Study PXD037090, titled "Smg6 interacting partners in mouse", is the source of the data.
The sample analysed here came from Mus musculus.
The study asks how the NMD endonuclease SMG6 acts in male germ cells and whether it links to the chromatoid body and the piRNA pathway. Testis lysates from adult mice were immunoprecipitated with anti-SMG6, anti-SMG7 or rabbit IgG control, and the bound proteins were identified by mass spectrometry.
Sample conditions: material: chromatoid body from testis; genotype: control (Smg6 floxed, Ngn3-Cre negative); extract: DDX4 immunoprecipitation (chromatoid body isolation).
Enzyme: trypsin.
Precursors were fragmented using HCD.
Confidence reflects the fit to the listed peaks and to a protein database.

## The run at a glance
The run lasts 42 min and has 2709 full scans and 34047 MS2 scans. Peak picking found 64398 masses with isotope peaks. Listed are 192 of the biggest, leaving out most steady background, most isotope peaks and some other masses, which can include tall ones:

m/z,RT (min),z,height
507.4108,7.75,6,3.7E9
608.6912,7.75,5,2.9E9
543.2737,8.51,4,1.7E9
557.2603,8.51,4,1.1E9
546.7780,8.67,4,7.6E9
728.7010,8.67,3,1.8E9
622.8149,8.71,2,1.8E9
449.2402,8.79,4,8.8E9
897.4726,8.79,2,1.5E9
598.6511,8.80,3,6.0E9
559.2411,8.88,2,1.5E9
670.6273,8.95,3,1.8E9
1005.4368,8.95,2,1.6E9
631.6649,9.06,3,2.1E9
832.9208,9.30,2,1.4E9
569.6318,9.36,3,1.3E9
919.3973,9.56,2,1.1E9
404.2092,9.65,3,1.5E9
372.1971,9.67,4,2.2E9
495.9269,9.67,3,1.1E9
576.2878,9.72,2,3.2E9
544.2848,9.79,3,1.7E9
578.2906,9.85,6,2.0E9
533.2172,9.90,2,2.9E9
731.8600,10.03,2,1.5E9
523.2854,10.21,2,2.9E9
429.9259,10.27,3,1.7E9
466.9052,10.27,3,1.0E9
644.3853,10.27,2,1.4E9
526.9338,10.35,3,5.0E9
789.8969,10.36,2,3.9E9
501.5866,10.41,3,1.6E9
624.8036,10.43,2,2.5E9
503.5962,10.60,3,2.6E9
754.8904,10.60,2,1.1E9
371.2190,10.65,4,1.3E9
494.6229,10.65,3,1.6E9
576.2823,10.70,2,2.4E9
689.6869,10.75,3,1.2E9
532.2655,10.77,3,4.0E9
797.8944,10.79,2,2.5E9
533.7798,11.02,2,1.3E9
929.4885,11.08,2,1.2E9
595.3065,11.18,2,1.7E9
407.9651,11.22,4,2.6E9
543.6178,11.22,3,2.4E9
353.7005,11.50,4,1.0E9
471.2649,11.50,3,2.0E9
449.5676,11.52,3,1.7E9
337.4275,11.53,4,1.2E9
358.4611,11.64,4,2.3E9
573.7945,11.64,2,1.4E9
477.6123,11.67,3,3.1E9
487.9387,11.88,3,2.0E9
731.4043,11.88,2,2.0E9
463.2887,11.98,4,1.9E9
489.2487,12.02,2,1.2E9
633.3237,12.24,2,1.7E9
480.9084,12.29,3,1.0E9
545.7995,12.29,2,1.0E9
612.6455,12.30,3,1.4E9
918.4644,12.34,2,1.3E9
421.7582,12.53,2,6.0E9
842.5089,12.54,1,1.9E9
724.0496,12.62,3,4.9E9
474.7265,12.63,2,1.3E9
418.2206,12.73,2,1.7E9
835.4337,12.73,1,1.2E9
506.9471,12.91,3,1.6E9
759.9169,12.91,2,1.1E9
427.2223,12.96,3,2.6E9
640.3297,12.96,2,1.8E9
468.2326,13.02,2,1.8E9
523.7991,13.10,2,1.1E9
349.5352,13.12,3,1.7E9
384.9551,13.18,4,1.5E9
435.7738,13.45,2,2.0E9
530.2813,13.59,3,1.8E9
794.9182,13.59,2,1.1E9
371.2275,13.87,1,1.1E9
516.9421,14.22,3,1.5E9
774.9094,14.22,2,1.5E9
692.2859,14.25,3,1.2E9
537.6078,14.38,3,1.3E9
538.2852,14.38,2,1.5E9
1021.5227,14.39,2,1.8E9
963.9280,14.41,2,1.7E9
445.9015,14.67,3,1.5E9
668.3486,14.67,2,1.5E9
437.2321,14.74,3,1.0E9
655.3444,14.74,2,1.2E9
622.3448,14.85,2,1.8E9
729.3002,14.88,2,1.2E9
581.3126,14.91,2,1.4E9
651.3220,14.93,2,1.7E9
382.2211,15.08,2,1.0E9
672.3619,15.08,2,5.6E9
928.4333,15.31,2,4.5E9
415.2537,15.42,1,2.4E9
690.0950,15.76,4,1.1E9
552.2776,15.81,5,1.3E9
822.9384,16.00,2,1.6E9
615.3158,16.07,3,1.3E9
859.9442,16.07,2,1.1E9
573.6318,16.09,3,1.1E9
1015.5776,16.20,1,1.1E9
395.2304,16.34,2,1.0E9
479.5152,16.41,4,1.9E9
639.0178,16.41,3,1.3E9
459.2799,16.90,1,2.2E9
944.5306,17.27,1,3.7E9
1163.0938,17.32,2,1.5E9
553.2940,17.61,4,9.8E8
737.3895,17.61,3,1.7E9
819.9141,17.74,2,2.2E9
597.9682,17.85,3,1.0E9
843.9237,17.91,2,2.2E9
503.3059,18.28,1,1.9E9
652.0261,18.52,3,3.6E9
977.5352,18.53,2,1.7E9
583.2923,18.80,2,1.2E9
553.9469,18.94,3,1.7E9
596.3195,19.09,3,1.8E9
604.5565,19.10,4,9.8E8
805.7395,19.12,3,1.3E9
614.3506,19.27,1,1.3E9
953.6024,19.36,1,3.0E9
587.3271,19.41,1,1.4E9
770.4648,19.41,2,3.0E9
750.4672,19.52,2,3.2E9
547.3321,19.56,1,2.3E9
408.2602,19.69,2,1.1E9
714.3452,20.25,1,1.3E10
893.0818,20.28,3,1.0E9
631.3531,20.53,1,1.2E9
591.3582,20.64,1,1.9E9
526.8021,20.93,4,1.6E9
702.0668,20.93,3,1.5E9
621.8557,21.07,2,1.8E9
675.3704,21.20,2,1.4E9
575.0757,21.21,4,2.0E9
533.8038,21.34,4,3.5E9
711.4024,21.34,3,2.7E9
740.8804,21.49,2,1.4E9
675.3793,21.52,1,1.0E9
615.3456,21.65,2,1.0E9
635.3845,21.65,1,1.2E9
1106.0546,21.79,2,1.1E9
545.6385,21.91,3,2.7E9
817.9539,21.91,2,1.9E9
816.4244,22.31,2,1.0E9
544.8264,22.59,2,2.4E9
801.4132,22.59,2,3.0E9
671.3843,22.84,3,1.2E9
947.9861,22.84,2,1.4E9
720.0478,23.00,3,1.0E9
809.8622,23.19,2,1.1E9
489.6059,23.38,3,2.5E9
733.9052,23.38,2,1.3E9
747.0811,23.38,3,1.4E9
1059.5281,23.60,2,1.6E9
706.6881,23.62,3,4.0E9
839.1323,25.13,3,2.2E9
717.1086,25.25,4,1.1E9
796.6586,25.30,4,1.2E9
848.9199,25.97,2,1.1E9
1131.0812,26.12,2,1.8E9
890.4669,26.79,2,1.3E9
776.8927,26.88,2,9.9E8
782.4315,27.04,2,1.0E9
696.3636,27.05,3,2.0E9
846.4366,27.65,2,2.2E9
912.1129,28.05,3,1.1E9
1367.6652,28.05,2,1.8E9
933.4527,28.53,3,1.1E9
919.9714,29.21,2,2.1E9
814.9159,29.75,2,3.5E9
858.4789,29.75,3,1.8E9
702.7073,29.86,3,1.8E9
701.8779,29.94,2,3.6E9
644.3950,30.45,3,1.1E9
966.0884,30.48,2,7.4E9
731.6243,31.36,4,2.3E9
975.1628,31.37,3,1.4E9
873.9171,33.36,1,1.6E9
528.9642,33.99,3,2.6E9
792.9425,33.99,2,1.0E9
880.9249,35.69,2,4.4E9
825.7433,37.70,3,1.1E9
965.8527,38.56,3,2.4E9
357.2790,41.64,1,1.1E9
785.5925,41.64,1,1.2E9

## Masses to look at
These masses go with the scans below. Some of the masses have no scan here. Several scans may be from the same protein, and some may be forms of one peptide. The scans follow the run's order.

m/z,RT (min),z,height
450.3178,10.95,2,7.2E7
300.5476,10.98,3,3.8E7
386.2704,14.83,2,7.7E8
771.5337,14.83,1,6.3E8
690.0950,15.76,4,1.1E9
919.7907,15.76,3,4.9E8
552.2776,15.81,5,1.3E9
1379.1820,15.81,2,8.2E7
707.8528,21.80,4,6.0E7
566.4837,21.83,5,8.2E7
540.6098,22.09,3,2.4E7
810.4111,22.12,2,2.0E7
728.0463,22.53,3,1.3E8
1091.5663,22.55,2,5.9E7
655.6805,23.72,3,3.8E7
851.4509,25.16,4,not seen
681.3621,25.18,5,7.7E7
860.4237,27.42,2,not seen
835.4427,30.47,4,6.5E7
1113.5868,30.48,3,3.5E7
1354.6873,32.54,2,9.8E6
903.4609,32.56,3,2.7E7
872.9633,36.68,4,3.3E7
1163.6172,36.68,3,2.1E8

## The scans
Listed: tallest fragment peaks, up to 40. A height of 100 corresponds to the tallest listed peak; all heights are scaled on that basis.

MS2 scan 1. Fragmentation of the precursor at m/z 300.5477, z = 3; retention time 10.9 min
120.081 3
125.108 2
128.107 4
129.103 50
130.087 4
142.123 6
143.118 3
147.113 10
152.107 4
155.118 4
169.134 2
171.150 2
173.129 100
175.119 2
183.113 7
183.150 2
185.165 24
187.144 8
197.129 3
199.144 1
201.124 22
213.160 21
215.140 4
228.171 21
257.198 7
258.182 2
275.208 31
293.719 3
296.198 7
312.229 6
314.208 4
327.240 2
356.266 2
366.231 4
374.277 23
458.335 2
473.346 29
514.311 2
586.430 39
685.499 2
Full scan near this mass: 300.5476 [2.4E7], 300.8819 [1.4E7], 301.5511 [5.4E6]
Peaks accounted for: y1-H2O = 129.103; y1-NH3 = 130.087; y1 = 147.113; a2 = 187.144; b2-H2O = 197.129; b2 = 215.140; y2-H2O = 257.198; y2-NH3 = 258.182; y2 = 275.208; y5++ = 293.719; b3-H2O = 296.198; internal VIV = 312.229; b3 = 314.208; internal VVK = 327.240; y3-H2O = 356.266; y3 = 374.277; y4 = 473.346; y5 = 586.430; y6 = 685.499
Sequences that fit:
1. LTVIVVKK 99%

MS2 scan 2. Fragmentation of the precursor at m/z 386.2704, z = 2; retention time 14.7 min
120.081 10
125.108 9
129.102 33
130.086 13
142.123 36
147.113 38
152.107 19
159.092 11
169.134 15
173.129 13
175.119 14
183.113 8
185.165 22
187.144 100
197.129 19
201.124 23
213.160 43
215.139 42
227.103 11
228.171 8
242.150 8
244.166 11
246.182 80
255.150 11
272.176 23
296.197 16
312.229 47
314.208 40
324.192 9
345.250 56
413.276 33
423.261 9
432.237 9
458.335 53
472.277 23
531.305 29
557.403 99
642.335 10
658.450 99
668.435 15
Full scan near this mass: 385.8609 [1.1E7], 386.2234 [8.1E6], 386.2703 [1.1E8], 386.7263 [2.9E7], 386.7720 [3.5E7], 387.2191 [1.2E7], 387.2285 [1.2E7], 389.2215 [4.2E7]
Relative to scan 1, this peptide measures about 128.10 Da lighter. Shared peaks include that scan's b2, b3 and y1. Shifted by that mass: that scan's y3 to 246.182 (y2 here), y4 to 345.250 (y3 here), y5 to 458.335 (y4 here), y6 to 557.403 (y5 here).
Peaks accounted for: y1-H2O = 129.102; y1-NH3 = 130.086; y1 = 147.113; internal TV-CO = 173.129; internal TV-H2O = 183.113; internal VI-CO = 185.165; a2 = 187.144; b2-H2O = 197.129; internal TV = 201.124; internal VI = 213.160; b2 = 215.139; y2-H2O = 228.171; y2 = 246.182; b3-H2O = 296.197; internal VIV = 312.229; b3 = 314.208; y3 = 345.250; internal TVIV = 413.276; y4 = 458.335; y5 = 557.403; y6 = 658.450
Sequences that fit:
1. LTVIVVK 99%

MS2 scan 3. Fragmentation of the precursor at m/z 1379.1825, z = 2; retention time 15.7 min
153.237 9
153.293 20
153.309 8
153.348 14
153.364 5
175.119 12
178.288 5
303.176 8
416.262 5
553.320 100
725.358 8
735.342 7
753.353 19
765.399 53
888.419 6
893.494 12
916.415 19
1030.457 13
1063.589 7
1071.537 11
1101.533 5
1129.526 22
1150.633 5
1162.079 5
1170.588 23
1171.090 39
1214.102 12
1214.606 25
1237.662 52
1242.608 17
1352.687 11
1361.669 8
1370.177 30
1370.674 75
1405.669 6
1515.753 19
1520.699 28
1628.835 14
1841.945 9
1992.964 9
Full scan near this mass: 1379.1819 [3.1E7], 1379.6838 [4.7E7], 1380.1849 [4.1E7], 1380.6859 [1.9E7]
Peaks accounted for: y1 = 175.119; y2 = 303.176; y3 = 416.262; y4 = 553.320; a8 = 725.358; b8-H2O = 735.342; b8 = 753.353; y6 = 765.399; a9 = 888.419; y7 = 893.494; b9 = 916.415; b10 = 1030.457; y9 = 1063.589; y18++ = 1071.537; a11 = 1101.533; b11 = 1129.526; y10 = 1150.633; y20-NH3++ = 1162.079; y20++ = 1170.588; y20++ M+1 = 1171.090; y21++ = 1214.102; y21++ M+1 = 1214.606; y11 = 1237.662; b12 = 1242.608; y12 = 1352.687; precursor-H2O++ = 1370.177; precursor-NH3++ = 1370.674; b13 = 1405.669; y13 = 1515.753; b14 = 1520.699; y14 = 1628.835; y16 = 1841.945; b19 = 1992.964
Sequences that fit:
1. SGSVSPTHYNVIYDSSGLKPDHIQR 99%

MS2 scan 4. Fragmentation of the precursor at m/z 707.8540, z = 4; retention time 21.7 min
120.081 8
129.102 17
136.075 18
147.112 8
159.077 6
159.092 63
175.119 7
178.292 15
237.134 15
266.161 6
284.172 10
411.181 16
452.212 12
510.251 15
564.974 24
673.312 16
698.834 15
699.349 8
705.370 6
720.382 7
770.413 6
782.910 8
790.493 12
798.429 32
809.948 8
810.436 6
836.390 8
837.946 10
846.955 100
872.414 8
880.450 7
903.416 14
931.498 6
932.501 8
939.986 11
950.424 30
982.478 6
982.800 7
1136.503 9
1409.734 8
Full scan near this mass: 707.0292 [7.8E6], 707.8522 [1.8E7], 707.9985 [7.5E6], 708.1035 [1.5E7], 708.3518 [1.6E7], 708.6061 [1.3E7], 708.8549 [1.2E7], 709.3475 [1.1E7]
Peaks accounted for: y1-H2O = 129.102; Imm-Y = 136.075; y1 = 147.112; Imm-W = 159.092; internal HV = 237.134; y2-H2O = 266.161; y2 = 284.172; b3 = 411.181; y7++ = 452.212; b4 = 510.251; y15+++ = 564.974; b5 = 673.312; y12++ = 720.382; y14++ = 798.429; y15++ = 846.955; y7 = 903.416; y16++ = 939.986; b7 = 950.424; b8 = 1136.503
Sequences that fit:
1. LC[Carbamidomethyl]HVYYNWPGVIRVPAPC[Carbamidomethyl]QYAHK 99%

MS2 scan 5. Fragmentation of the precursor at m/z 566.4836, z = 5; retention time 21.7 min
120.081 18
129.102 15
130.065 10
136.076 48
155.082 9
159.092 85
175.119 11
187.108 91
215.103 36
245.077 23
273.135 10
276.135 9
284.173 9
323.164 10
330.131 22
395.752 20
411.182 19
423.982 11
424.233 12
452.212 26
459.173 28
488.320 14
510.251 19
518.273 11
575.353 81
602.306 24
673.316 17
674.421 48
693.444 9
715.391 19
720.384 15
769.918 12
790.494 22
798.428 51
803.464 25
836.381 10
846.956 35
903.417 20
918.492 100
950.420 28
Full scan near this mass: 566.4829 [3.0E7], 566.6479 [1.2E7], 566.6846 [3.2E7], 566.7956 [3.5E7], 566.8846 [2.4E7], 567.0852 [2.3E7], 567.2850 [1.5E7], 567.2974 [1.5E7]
Same neutral mass as scan 4, at another charge and at about the same time. Shared peaks include that scan's b5, b7, y2, y7, y7++, y12++, y14++ and y15++.
Peaks accounted for: y1-H2O = 129.102; Imm-Y = 136.076; Imm-W = 159.092; y2 = 284.173; b3 = 411.182; y7++ = 452.212; b4 = 510.251; y4 = 518.273; b5 = 673.316; y12++ = 720.384; y13++ = 769.918; y14++ = 798.428; b6 = 836.381; y15++ = 846.956; y7 = 903.417; b7 = 950.420
Sequences that fit:
1. LC[Carbamidomethyl]HVYYNWPGVIRVPAPC[Carbamidomethyl]QYAHK 99%

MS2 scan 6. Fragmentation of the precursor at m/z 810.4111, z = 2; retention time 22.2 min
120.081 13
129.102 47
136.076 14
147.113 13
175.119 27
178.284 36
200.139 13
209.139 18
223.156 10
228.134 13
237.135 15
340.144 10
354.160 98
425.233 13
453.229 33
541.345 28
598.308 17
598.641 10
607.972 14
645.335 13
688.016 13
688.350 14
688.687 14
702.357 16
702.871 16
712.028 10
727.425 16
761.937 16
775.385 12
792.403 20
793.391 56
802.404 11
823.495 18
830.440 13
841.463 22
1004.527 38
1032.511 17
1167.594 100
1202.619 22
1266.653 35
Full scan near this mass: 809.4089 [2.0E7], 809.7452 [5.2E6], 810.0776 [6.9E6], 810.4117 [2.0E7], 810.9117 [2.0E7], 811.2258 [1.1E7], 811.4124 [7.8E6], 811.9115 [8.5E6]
Peaks accounted for: Imm-Y = 136.076; y1 = 175.119; internal HV-CO = 209.139; internal HV = 237.135; internal CHV = 340.144; b3 = 354.160; a4 = 425.233; b4 = 453.229; y5 = 541.345; y11++ = 702.357; y6 = 727.425; y7 = 841.463; y8 = 1004.527; y9 = 1167.594; y10 = 1266.653
Sequences that fit:
1. LCHVYYNWPGVIR 99%

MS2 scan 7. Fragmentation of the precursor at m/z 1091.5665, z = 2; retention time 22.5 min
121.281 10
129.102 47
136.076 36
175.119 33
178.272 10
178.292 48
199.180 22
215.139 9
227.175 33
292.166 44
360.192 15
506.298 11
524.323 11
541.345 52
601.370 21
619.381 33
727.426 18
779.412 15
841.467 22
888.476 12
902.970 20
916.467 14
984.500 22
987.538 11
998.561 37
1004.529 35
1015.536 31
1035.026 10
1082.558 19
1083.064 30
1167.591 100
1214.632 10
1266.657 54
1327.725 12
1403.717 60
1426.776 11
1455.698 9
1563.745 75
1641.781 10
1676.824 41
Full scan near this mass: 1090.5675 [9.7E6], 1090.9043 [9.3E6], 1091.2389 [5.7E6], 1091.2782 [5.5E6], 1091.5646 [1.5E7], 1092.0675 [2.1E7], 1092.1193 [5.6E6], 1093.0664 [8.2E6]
Compared with scan 6, the neutral mass is about 562.31 Da heavier. Recurring here: scan 6's y1, y5, y6, y7, y8, y9 and y10. Moved by the same mass: scan 6's b3 to 916.467 (b7 here), b4 to 1015.536 (b8 here).
Peaks accounted for: Imm-Y = 136.076; y1 = 175.119; b2 = 215.139; internal YK = 292.166; b3-H2O = 360.192; b4 = 506.298; y5-NH3 = 524.323; y5 = 541.345; b5-H2O = 601.370; b5 = 619.381; y6 = 727.426; b6 = 779.412; y7 = 841.467; a7 = 888.476; y14++ = 902.970; b7 = 916.467; y15++ = 984.500; a8 = 987.538; y8 = 1004.529; b8 = 1015.536; y16++ = 1035.026; precursor-H2O++ = 1082.558; precursor-NH3++ = 1083.064; y9 = 1167.591; y10 = 1266.657; y11 = 1403.717; b11 = 1455.698; y12 = 1563.745; b12 = 1641.781; y13 = 1676.824
Sequences that fit:
1. LTYKLC[Carbamidomethyl]HVYYNWPGVIR 99%

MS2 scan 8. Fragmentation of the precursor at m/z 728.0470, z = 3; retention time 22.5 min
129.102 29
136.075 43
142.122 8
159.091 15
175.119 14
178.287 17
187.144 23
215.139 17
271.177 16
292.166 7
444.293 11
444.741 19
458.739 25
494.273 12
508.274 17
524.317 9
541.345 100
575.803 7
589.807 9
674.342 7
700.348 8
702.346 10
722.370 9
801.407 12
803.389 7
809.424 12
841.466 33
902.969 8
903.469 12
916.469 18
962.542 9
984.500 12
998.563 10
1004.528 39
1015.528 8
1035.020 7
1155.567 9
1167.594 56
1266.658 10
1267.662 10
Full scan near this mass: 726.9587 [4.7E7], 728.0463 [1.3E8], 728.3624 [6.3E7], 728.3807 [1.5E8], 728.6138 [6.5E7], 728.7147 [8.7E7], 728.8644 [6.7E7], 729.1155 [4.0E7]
The same neutral mass as scan 7, at another charge and at about the same time. The peaks in common include that scan's y5, y7, y8, y9, y10, y14++, y15++ and y16++.
Peaks accounted for: Imm-Y = 136.075; Imm-W = 159.091; y1 = 175.119; a2 = 187.144; b2 = 215.139; y5++ = 271.177; internal YK = 292.166; y4 = 444.293; b7++ = 458.739; b8++ = 508.274; y5-NH3 = 524.317; y5 = 541.345; b9++ = 589.807; precursor-NH3+++ = 722.370; y7 = 841.466; y14++ = 902.969; y14++ M+1 = 903.469; b7 = 916.469; y15++ = 984.500; y8 = 1004.528; y16++ = 1035.020; y9 = 1167.594; y10 = 1266.658; y10 M+1 = 1267.662
Sequences that fit:
1. LTYKLC[Carbamidomethyl]HVYYNWPGVIR 99%

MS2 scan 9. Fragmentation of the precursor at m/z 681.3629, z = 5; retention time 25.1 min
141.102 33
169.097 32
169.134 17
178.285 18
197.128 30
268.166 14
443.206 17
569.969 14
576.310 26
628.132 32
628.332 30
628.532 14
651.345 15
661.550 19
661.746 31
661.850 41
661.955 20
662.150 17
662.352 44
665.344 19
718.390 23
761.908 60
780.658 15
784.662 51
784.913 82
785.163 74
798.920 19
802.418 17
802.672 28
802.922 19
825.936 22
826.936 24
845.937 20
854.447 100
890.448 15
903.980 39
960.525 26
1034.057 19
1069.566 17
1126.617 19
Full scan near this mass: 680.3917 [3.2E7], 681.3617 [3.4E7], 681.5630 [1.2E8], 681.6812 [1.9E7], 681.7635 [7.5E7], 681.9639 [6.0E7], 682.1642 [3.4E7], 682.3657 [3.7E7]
Peaks accounted for: internal PA-CO = 141.102; internal PA = 169.097; a2 = 169.134; b2 = 197.128; b3 = 268.166; y15+++ = 569.969; y5 = 576.310; y29^5 = 661.550; y29^5 M+1 = 661.746; y11++ = 661.850; y11++ M+1 = 662.352; y12++ = 718.390; y13++ = 761.908; b14++ = 798.920; y14++ = 825.936; y15-NH3++ = 845.937; y15++ = 854.447; y16++ = 903.980; y17++ = 960.525; y18++ = 1034.057
Sequences that fit:
1. VPAPC[Carbamidomethyl]QYAHKLAFLVGQSIHREPNLSLSNR 90%

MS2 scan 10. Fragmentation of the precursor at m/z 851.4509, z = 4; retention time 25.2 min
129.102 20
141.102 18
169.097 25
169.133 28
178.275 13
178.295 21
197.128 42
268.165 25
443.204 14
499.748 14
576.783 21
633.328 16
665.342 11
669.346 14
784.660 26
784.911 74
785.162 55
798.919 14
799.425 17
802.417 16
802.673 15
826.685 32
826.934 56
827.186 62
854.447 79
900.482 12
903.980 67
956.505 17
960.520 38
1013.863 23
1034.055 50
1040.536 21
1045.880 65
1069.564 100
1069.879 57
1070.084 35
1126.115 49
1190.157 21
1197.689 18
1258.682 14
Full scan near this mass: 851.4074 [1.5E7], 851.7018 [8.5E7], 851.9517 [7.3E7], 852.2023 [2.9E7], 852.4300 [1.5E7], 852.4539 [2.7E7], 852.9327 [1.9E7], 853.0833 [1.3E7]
The same neutral mass as scan 9, at another charge and at about the same time. The peaks in common include that scan's b2, b3, b14++, y15++, y16++, y17++ and y18++.
Peaks accounted for: internal PA-CO = 141.102; internal PA = 169.097; a2 = 169.133; b2 = 197.128; b3 = 268.165; b10++ = 576.783; b11++ = 633.328; y27++++ = 784.660; y27++++ M+1 = 784.911; y27++++ M+2 = 785.162; b14++ = 798.919; b14++ M+1 = 799.425; y28++++ = 802.417; y28++++ M+1 = 802.673; y29++++ = 826.685; y29++++ M+1 = 826.934; y29++++ M+2 = 827.186; y15++ = 854.447; y8 = 900.482; y16++ = 903.980; y17++ = 960.520; y18++ = 1034.055; y27+++ = 1045.880; y19++ = 1069.564; y20++ = 1126.115; y21++ = 1190.157; y22++ = 1258.682
Sequences that fit:
1. VPAPC[Carbamidomethyl]QYAHKLAFLVGQSIHREPNLSLSNR 90%

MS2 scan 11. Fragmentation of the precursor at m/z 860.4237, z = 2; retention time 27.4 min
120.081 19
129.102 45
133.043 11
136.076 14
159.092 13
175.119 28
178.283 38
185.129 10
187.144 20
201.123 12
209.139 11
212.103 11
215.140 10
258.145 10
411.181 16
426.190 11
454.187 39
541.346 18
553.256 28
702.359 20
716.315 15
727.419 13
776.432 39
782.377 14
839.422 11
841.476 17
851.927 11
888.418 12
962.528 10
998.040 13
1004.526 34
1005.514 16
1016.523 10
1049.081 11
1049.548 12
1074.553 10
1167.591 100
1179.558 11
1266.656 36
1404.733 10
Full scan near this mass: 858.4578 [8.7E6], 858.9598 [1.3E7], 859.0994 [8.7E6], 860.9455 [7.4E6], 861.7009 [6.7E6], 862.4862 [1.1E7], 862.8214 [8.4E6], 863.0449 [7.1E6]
Compared with scan 6, this peptide measures about 100.03 Da heavier. Recurring here: that scan's y1, y5, y6, y7, y8, y9, y10 and y11++. Moved by the same mass: scan 6's b3 to 454.187, b4 to 553.256.
Peaks accounted for: a1 = 129.102; Imm-C(cam) = 133.043; Imm-Y = 136.076; Imm-W = 159.092; y1 = 175.119; a3 = 426.190; b3 = 454.187; y5 = 541.346; b4 = 553.256; y11++ = 702.359; b5 = 716.315; y6 = 727.419; y12++ = 782.377; y7 = 841.476; y8 = 1004.526; y9 = 1167.591; y10 = 1266.656
Sequences that fit:
1. [Carbamyl]-LC[Carbamidomethyl]HVYYNWPGVIR 85%
2. another sequence or form 15%

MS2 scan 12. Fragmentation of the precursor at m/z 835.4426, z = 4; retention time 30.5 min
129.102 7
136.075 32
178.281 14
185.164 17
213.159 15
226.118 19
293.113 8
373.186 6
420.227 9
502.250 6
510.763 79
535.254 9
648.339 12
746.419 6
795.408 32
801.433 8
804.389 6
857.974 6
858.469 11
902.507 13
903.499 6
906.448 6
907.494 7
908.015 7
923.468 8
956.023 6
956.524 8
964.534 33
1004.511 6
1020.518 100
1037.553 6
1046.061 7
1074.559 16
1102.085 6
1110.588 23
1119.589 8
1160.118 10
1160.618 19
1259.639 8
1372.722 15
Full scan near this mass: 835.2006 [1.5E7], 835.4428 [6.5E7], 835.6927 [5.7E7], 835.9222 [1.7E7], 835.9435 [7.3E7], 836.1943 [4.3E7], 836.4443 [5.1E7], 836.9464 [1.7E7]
Peaks accounted for: y1-H2O = 129.102; Imm-Y = 136.075; a2 = 185.164; b2 = 213.159; internal PQ = 226.118; internal YE = 293.113; internal PQF = 373.186; y3 = 420.227; y8-NH3++ = 502.250; y8++ = 510.763; y4 = 535.254; y5 = 648.339; b6 = 746.419; y6 = 795.408; b15++ = 801.433; y13-NH3++ = 804.389; b16++ = 857.974; b16++ M+1 = 858.469; b8 = 902.507; y7 = 923.468; b18-NH3++ = 956.023; b18-NH3++ M+1 = 956.524; b18++ = 964.534; y8 = 1020.518; b19-NH3++ = 1037.553; b19++ = 1046.061; b10 = 1074.559; b20++ = 1110.588; y9 = 1119.589; b21++ = 1160.118; b21++ M+1 = 1160.618; b12 = 1259.639; b13 = 1372.722
Sequences that fit:
1. VIVYRDGVGDGQLKTLVNYEVPQFLDC[Carbamidomethyl]LK 99%

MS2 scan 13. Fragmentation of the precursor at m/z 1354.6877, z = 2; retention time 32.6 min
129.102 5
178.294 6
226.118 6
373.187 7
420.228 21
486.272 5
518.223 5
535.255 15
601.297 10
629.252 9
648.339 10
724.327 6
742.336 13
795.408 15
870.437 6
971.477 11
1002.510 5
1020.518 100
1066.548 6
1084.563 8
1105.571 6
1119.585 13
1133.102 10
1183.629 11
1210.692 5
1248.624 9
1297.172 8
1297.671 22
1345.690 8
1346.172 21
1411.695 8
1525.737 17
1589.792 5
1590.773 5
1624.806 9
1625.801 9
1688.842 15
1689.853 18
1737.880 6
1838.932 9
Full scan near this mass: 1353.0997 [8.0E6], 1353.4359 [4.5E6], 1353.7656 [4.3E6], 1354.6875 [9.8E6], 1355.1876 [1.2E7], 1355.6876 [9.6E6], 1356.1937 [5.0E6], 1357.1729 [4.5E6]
Against scan 12, the neutral mass is about 630.38 Da lighter. The peaks in common include that scan's y3, y4, y5, y6, y8 and y9. Moved by the same mass: scan 12's b12 to 629.252 (b7 here), b13 to 742.336 (b8 here).
Peaks accounted for: y1-H2O = 129.102; internal PQ = 226.118; internal PQF = 373.187; y3 = 420.228; internal PQFL = 486.272; y4-NH3 = 518.223; y4 = 535.255; internal PQFLD = 601.297; b7 = 629.252; y5 = 648.339; b8-H2O = 724.327; b8 = 742.336; y6 = 795.408; b9 = 870.437; b10 = 971.477; y8-H2O = 1002.510; y8 = 1020.518; b11-H2O = 1066.548; b11 = 1084.563; y9 = 1119.585; y19++ = 1133.102; b12 = 1183.629; y10 = 1248.624; y23++ = 1297.172; b13 = 1297.671; precursor-H2O++ = 1345.690; precursor-NH3++ = 1346.172; y11 = 1411.695; y12 = 1525.737; b15 = 1589.792; y13 = 1624.806; y13 M+1 = 1625.801; b16 = 1688.842; b16 M+1 = 1689.853; y14 = 1737.880; y15 = 1838.932
Sequences that fit:
1. DGVGDGQLKTLVNYEVPQFLDC[Carbamidomethyl]LK 99%

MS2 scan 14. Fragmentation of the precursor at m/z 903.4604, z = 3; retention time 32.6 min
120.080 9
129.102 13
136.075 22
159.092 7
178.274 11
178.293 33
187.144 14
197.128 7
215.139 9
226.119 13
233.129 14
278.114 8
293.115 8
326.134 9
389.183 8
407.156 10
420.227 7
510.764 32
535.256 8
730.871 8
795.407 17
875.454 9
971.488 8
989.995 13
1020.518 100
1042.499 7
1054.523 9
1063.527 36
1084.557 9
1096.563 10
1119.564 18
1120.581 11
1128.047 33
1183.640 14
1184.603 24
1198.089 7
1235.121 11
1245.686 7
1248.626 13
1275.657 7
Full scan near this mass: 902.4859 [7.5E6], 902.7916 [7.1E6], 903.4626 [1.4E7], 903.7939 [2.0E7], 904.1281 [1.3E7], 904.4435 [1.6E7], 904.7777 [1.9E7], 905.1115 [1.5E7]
Same neutral mass as scan 13, in a different charge state and at about the same time. The peaks in common include that scan's b10, b11, b12, y3, y4, y6, y8 and y10.
Peaks accounted for: Imm-F = 120.080; y1-H2O = 129.102; Imm-Y = 136.075; internal TL-CO = 187.144; internal VP = 197.128; internal TL = 215.139; internal PQ = 226.119; internal NY = 278.114; internal YE = 293.115; internal NYE = 407.156; y3 = 420.227; y8++ = 510.764; y4 = 535.256; b14++ = 730.871; y6 = 795.407; b10 = 971.488; y8 = 1020.518; b11 = 1084.557; b12 = 1183.640; y10 = 1248.626
Sequences that fit:
1. DGVGDGQLKTLVNYEVPQFLDC[Carbamidomethyl]LK 90%

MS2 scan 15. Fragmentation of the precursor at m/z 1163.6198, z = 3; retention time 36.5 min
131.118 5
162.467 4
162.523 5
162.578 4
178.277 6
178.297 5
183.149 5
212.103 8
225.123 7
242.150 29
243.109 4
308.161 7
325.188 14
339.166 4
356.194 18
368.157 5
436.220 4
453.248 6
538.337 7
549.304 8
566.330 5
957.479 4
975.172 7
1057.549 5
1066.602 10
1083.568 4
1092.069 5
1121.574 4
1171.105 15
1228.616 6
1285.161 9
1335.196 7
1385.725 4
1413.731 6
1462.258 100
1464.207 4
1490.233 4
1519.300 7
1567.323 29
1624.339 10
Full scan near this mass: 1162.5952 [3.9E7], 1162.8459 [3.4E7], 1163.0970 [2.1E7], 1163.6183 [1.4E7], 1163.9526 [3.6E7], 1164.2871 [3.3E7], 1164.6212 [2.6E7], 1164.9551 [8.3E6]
Peaks accounted for: internal NP = 212.103; b2-NH3 = 225.123; b2 = 242.150; internal QN = 243.109; internal NPL = 325.188; b3-NH3 = 339.166; b3 = 356.194; b4-NH3 = 436.220; b4 = 453.248; a5 = 538.337; b5-NH3 = 549.304; b5 = 566.330; y9 = 1066.602; y18++ = 1121.574; y19++ = 1171.105; y20++ = 1228.616; y21++ = 1285.161; y24++ = 1413.731; y25++ = 1462.258; y27++ = 1567.323; y28++ = 1624.339
Sequences that fit:
1. LQNPLPGTVIDVEVTRPEWYDFFIVSQAVR 90%

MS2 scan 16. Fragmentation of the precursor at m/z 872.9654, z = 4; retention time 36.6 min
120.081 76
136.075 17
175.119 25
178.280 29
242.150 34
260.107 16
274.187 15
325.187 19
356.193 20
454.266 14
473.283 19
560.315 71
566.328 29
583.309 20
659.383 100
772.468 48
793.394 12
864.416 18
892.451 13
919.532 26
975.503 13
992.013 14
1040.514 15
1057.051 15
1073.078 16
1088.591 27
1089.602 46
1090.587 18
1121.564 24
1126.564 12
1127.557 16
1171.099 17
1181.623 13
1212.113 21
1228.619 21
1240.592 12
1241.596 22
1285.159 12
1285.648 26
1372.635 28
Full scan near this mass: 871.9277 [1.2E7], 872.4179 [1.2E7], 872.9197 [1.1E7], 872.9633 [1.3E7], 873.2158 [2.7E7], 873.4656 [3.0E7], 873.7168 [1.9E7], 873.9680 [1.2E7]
Same neutral mass as scan 15, in a different charge state and at about the same time. Recurring here: scan 15's b2, b3, b5, y18++, y19++, y20++ and y21++.
Peaks accounted for: Imm-F = 120.081; Imm-Y = 136.075; y1 = 175.119; b2 = 242.150; y2 = 274.187; internal NPL = 325.187; b3 = 356.193; y4 = 473.283; y5 = 560.315; b5 = 566.328; internal PGTVID = 583.309; y6 = 659.383; y7 = 772.468; y8 = 919.532; y17++ = 1057.051; b19++ = 1073.078; y18++ = 1121.564; y19++ = 1171.099; y10 = 1181.623; b21++ = 1212.113; y20++ = 1228.619; y21++ = 1285.159; b22++ = 1285.648
Sequences that fit:
1. LQNPLPGTVIDVEVTRPEWYDFFIVSQAVR 90%

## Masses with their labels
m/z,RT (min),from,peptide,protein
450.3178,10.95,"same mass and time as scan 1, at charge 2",LTVIVVKK,Piwil1
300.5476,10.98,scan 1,LTVIVVKK,Piwil1
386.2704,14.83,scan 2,LTVIVVK,Piwil1
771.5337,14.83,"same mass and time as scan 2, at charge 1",LTVIVVK,Piwil1
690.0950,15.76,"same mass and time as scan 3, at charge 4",SGSVSPTHYNVIYDSSGLKPDHIQR,Piwil1
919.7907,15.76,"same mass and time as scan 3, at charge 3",SGSVSPTHYNVIYDSSGLKPDHIQR,Piwil1
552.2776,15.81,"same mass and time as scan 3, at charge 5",SGSVSPTHYNVIYDSSGLKPDHIQR,Piwil1
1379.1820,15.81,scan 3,SGSVSPTHYNVIYDSSGLKPDHIQR,Piwil1
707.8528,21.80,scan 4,LC[Carbamidomethyl]HVYYNWPGVIRVPAPC[Carbamidomethyl]QYAHK,Piwil1
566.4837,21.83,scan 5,LC[Carbamidomethyl]HVYYNWPGVIRVPAPC[Carbamidomethyl]QYAHK,Piwil1
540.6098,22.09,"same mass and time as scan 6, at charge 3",LCHVYYNWPGVIR,Piwil1
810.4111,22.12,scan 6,LCHVYYNWPGVIR,Piwil1
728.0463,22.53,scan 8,LTYKLC[Carbamidomethyl]HVYYNWPGVIR,Piwil1
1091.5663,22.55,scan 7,LTYKLC[Carbamidomethyl]HVYYNWPGVIR,Piwil1
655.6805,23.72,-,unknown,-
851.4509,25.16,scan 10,VPAPC[Carbamidomethyl]QYAHKLAFLVGQSIHREPNLSLSNR,Piwil1
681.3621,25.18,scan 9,VPAPC[Carbamidomethyl]QYAHKLAFLVGQSIHREPNLSLSNR,Piwil1
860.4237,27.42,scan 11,[Carbamyl]-LC[Carbamidomethyl]HVYYNWPGVIR,Piwil1
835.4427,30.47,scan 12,VIVYRDGVGDGQLKTLVNYEVPQFLDC[Carbamidomethyl]LK,Piwil1
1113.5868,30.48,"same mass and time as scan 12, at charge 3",VIVYRDGVGDGQLKTLVNYEVPQFLDC[Carbamidomethyl]LK,Piwil1
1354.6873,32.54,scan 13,DGVGDGQLKTLVNYEVPQFLDC[Carbamidomethyl]LK,Piwil1
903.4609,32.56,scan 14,DGVGDGQLKTLVNYEVPQFLDC[Carbamidomethyl]LK,Piwil1
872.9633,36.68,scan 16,LQNPLPGTVIDVEVTRPEWYDFFIVSQAVR,Piwil1
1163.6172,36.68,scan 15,LQNPLPGTVIDVEVTRPEWYDFFIVSQAVR,Piwil1

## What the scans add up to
- Scans 1, 2, 3, 4, 5, 6, 7, 8, 9, 10, 11, 12, 13, 14, 15 and 16: 10 peptides of Piwi-like protein 1 (Piwil1, Q9JMB7). These scans cover residues 698-726, 736-743 and 757-858 of its 862 residues.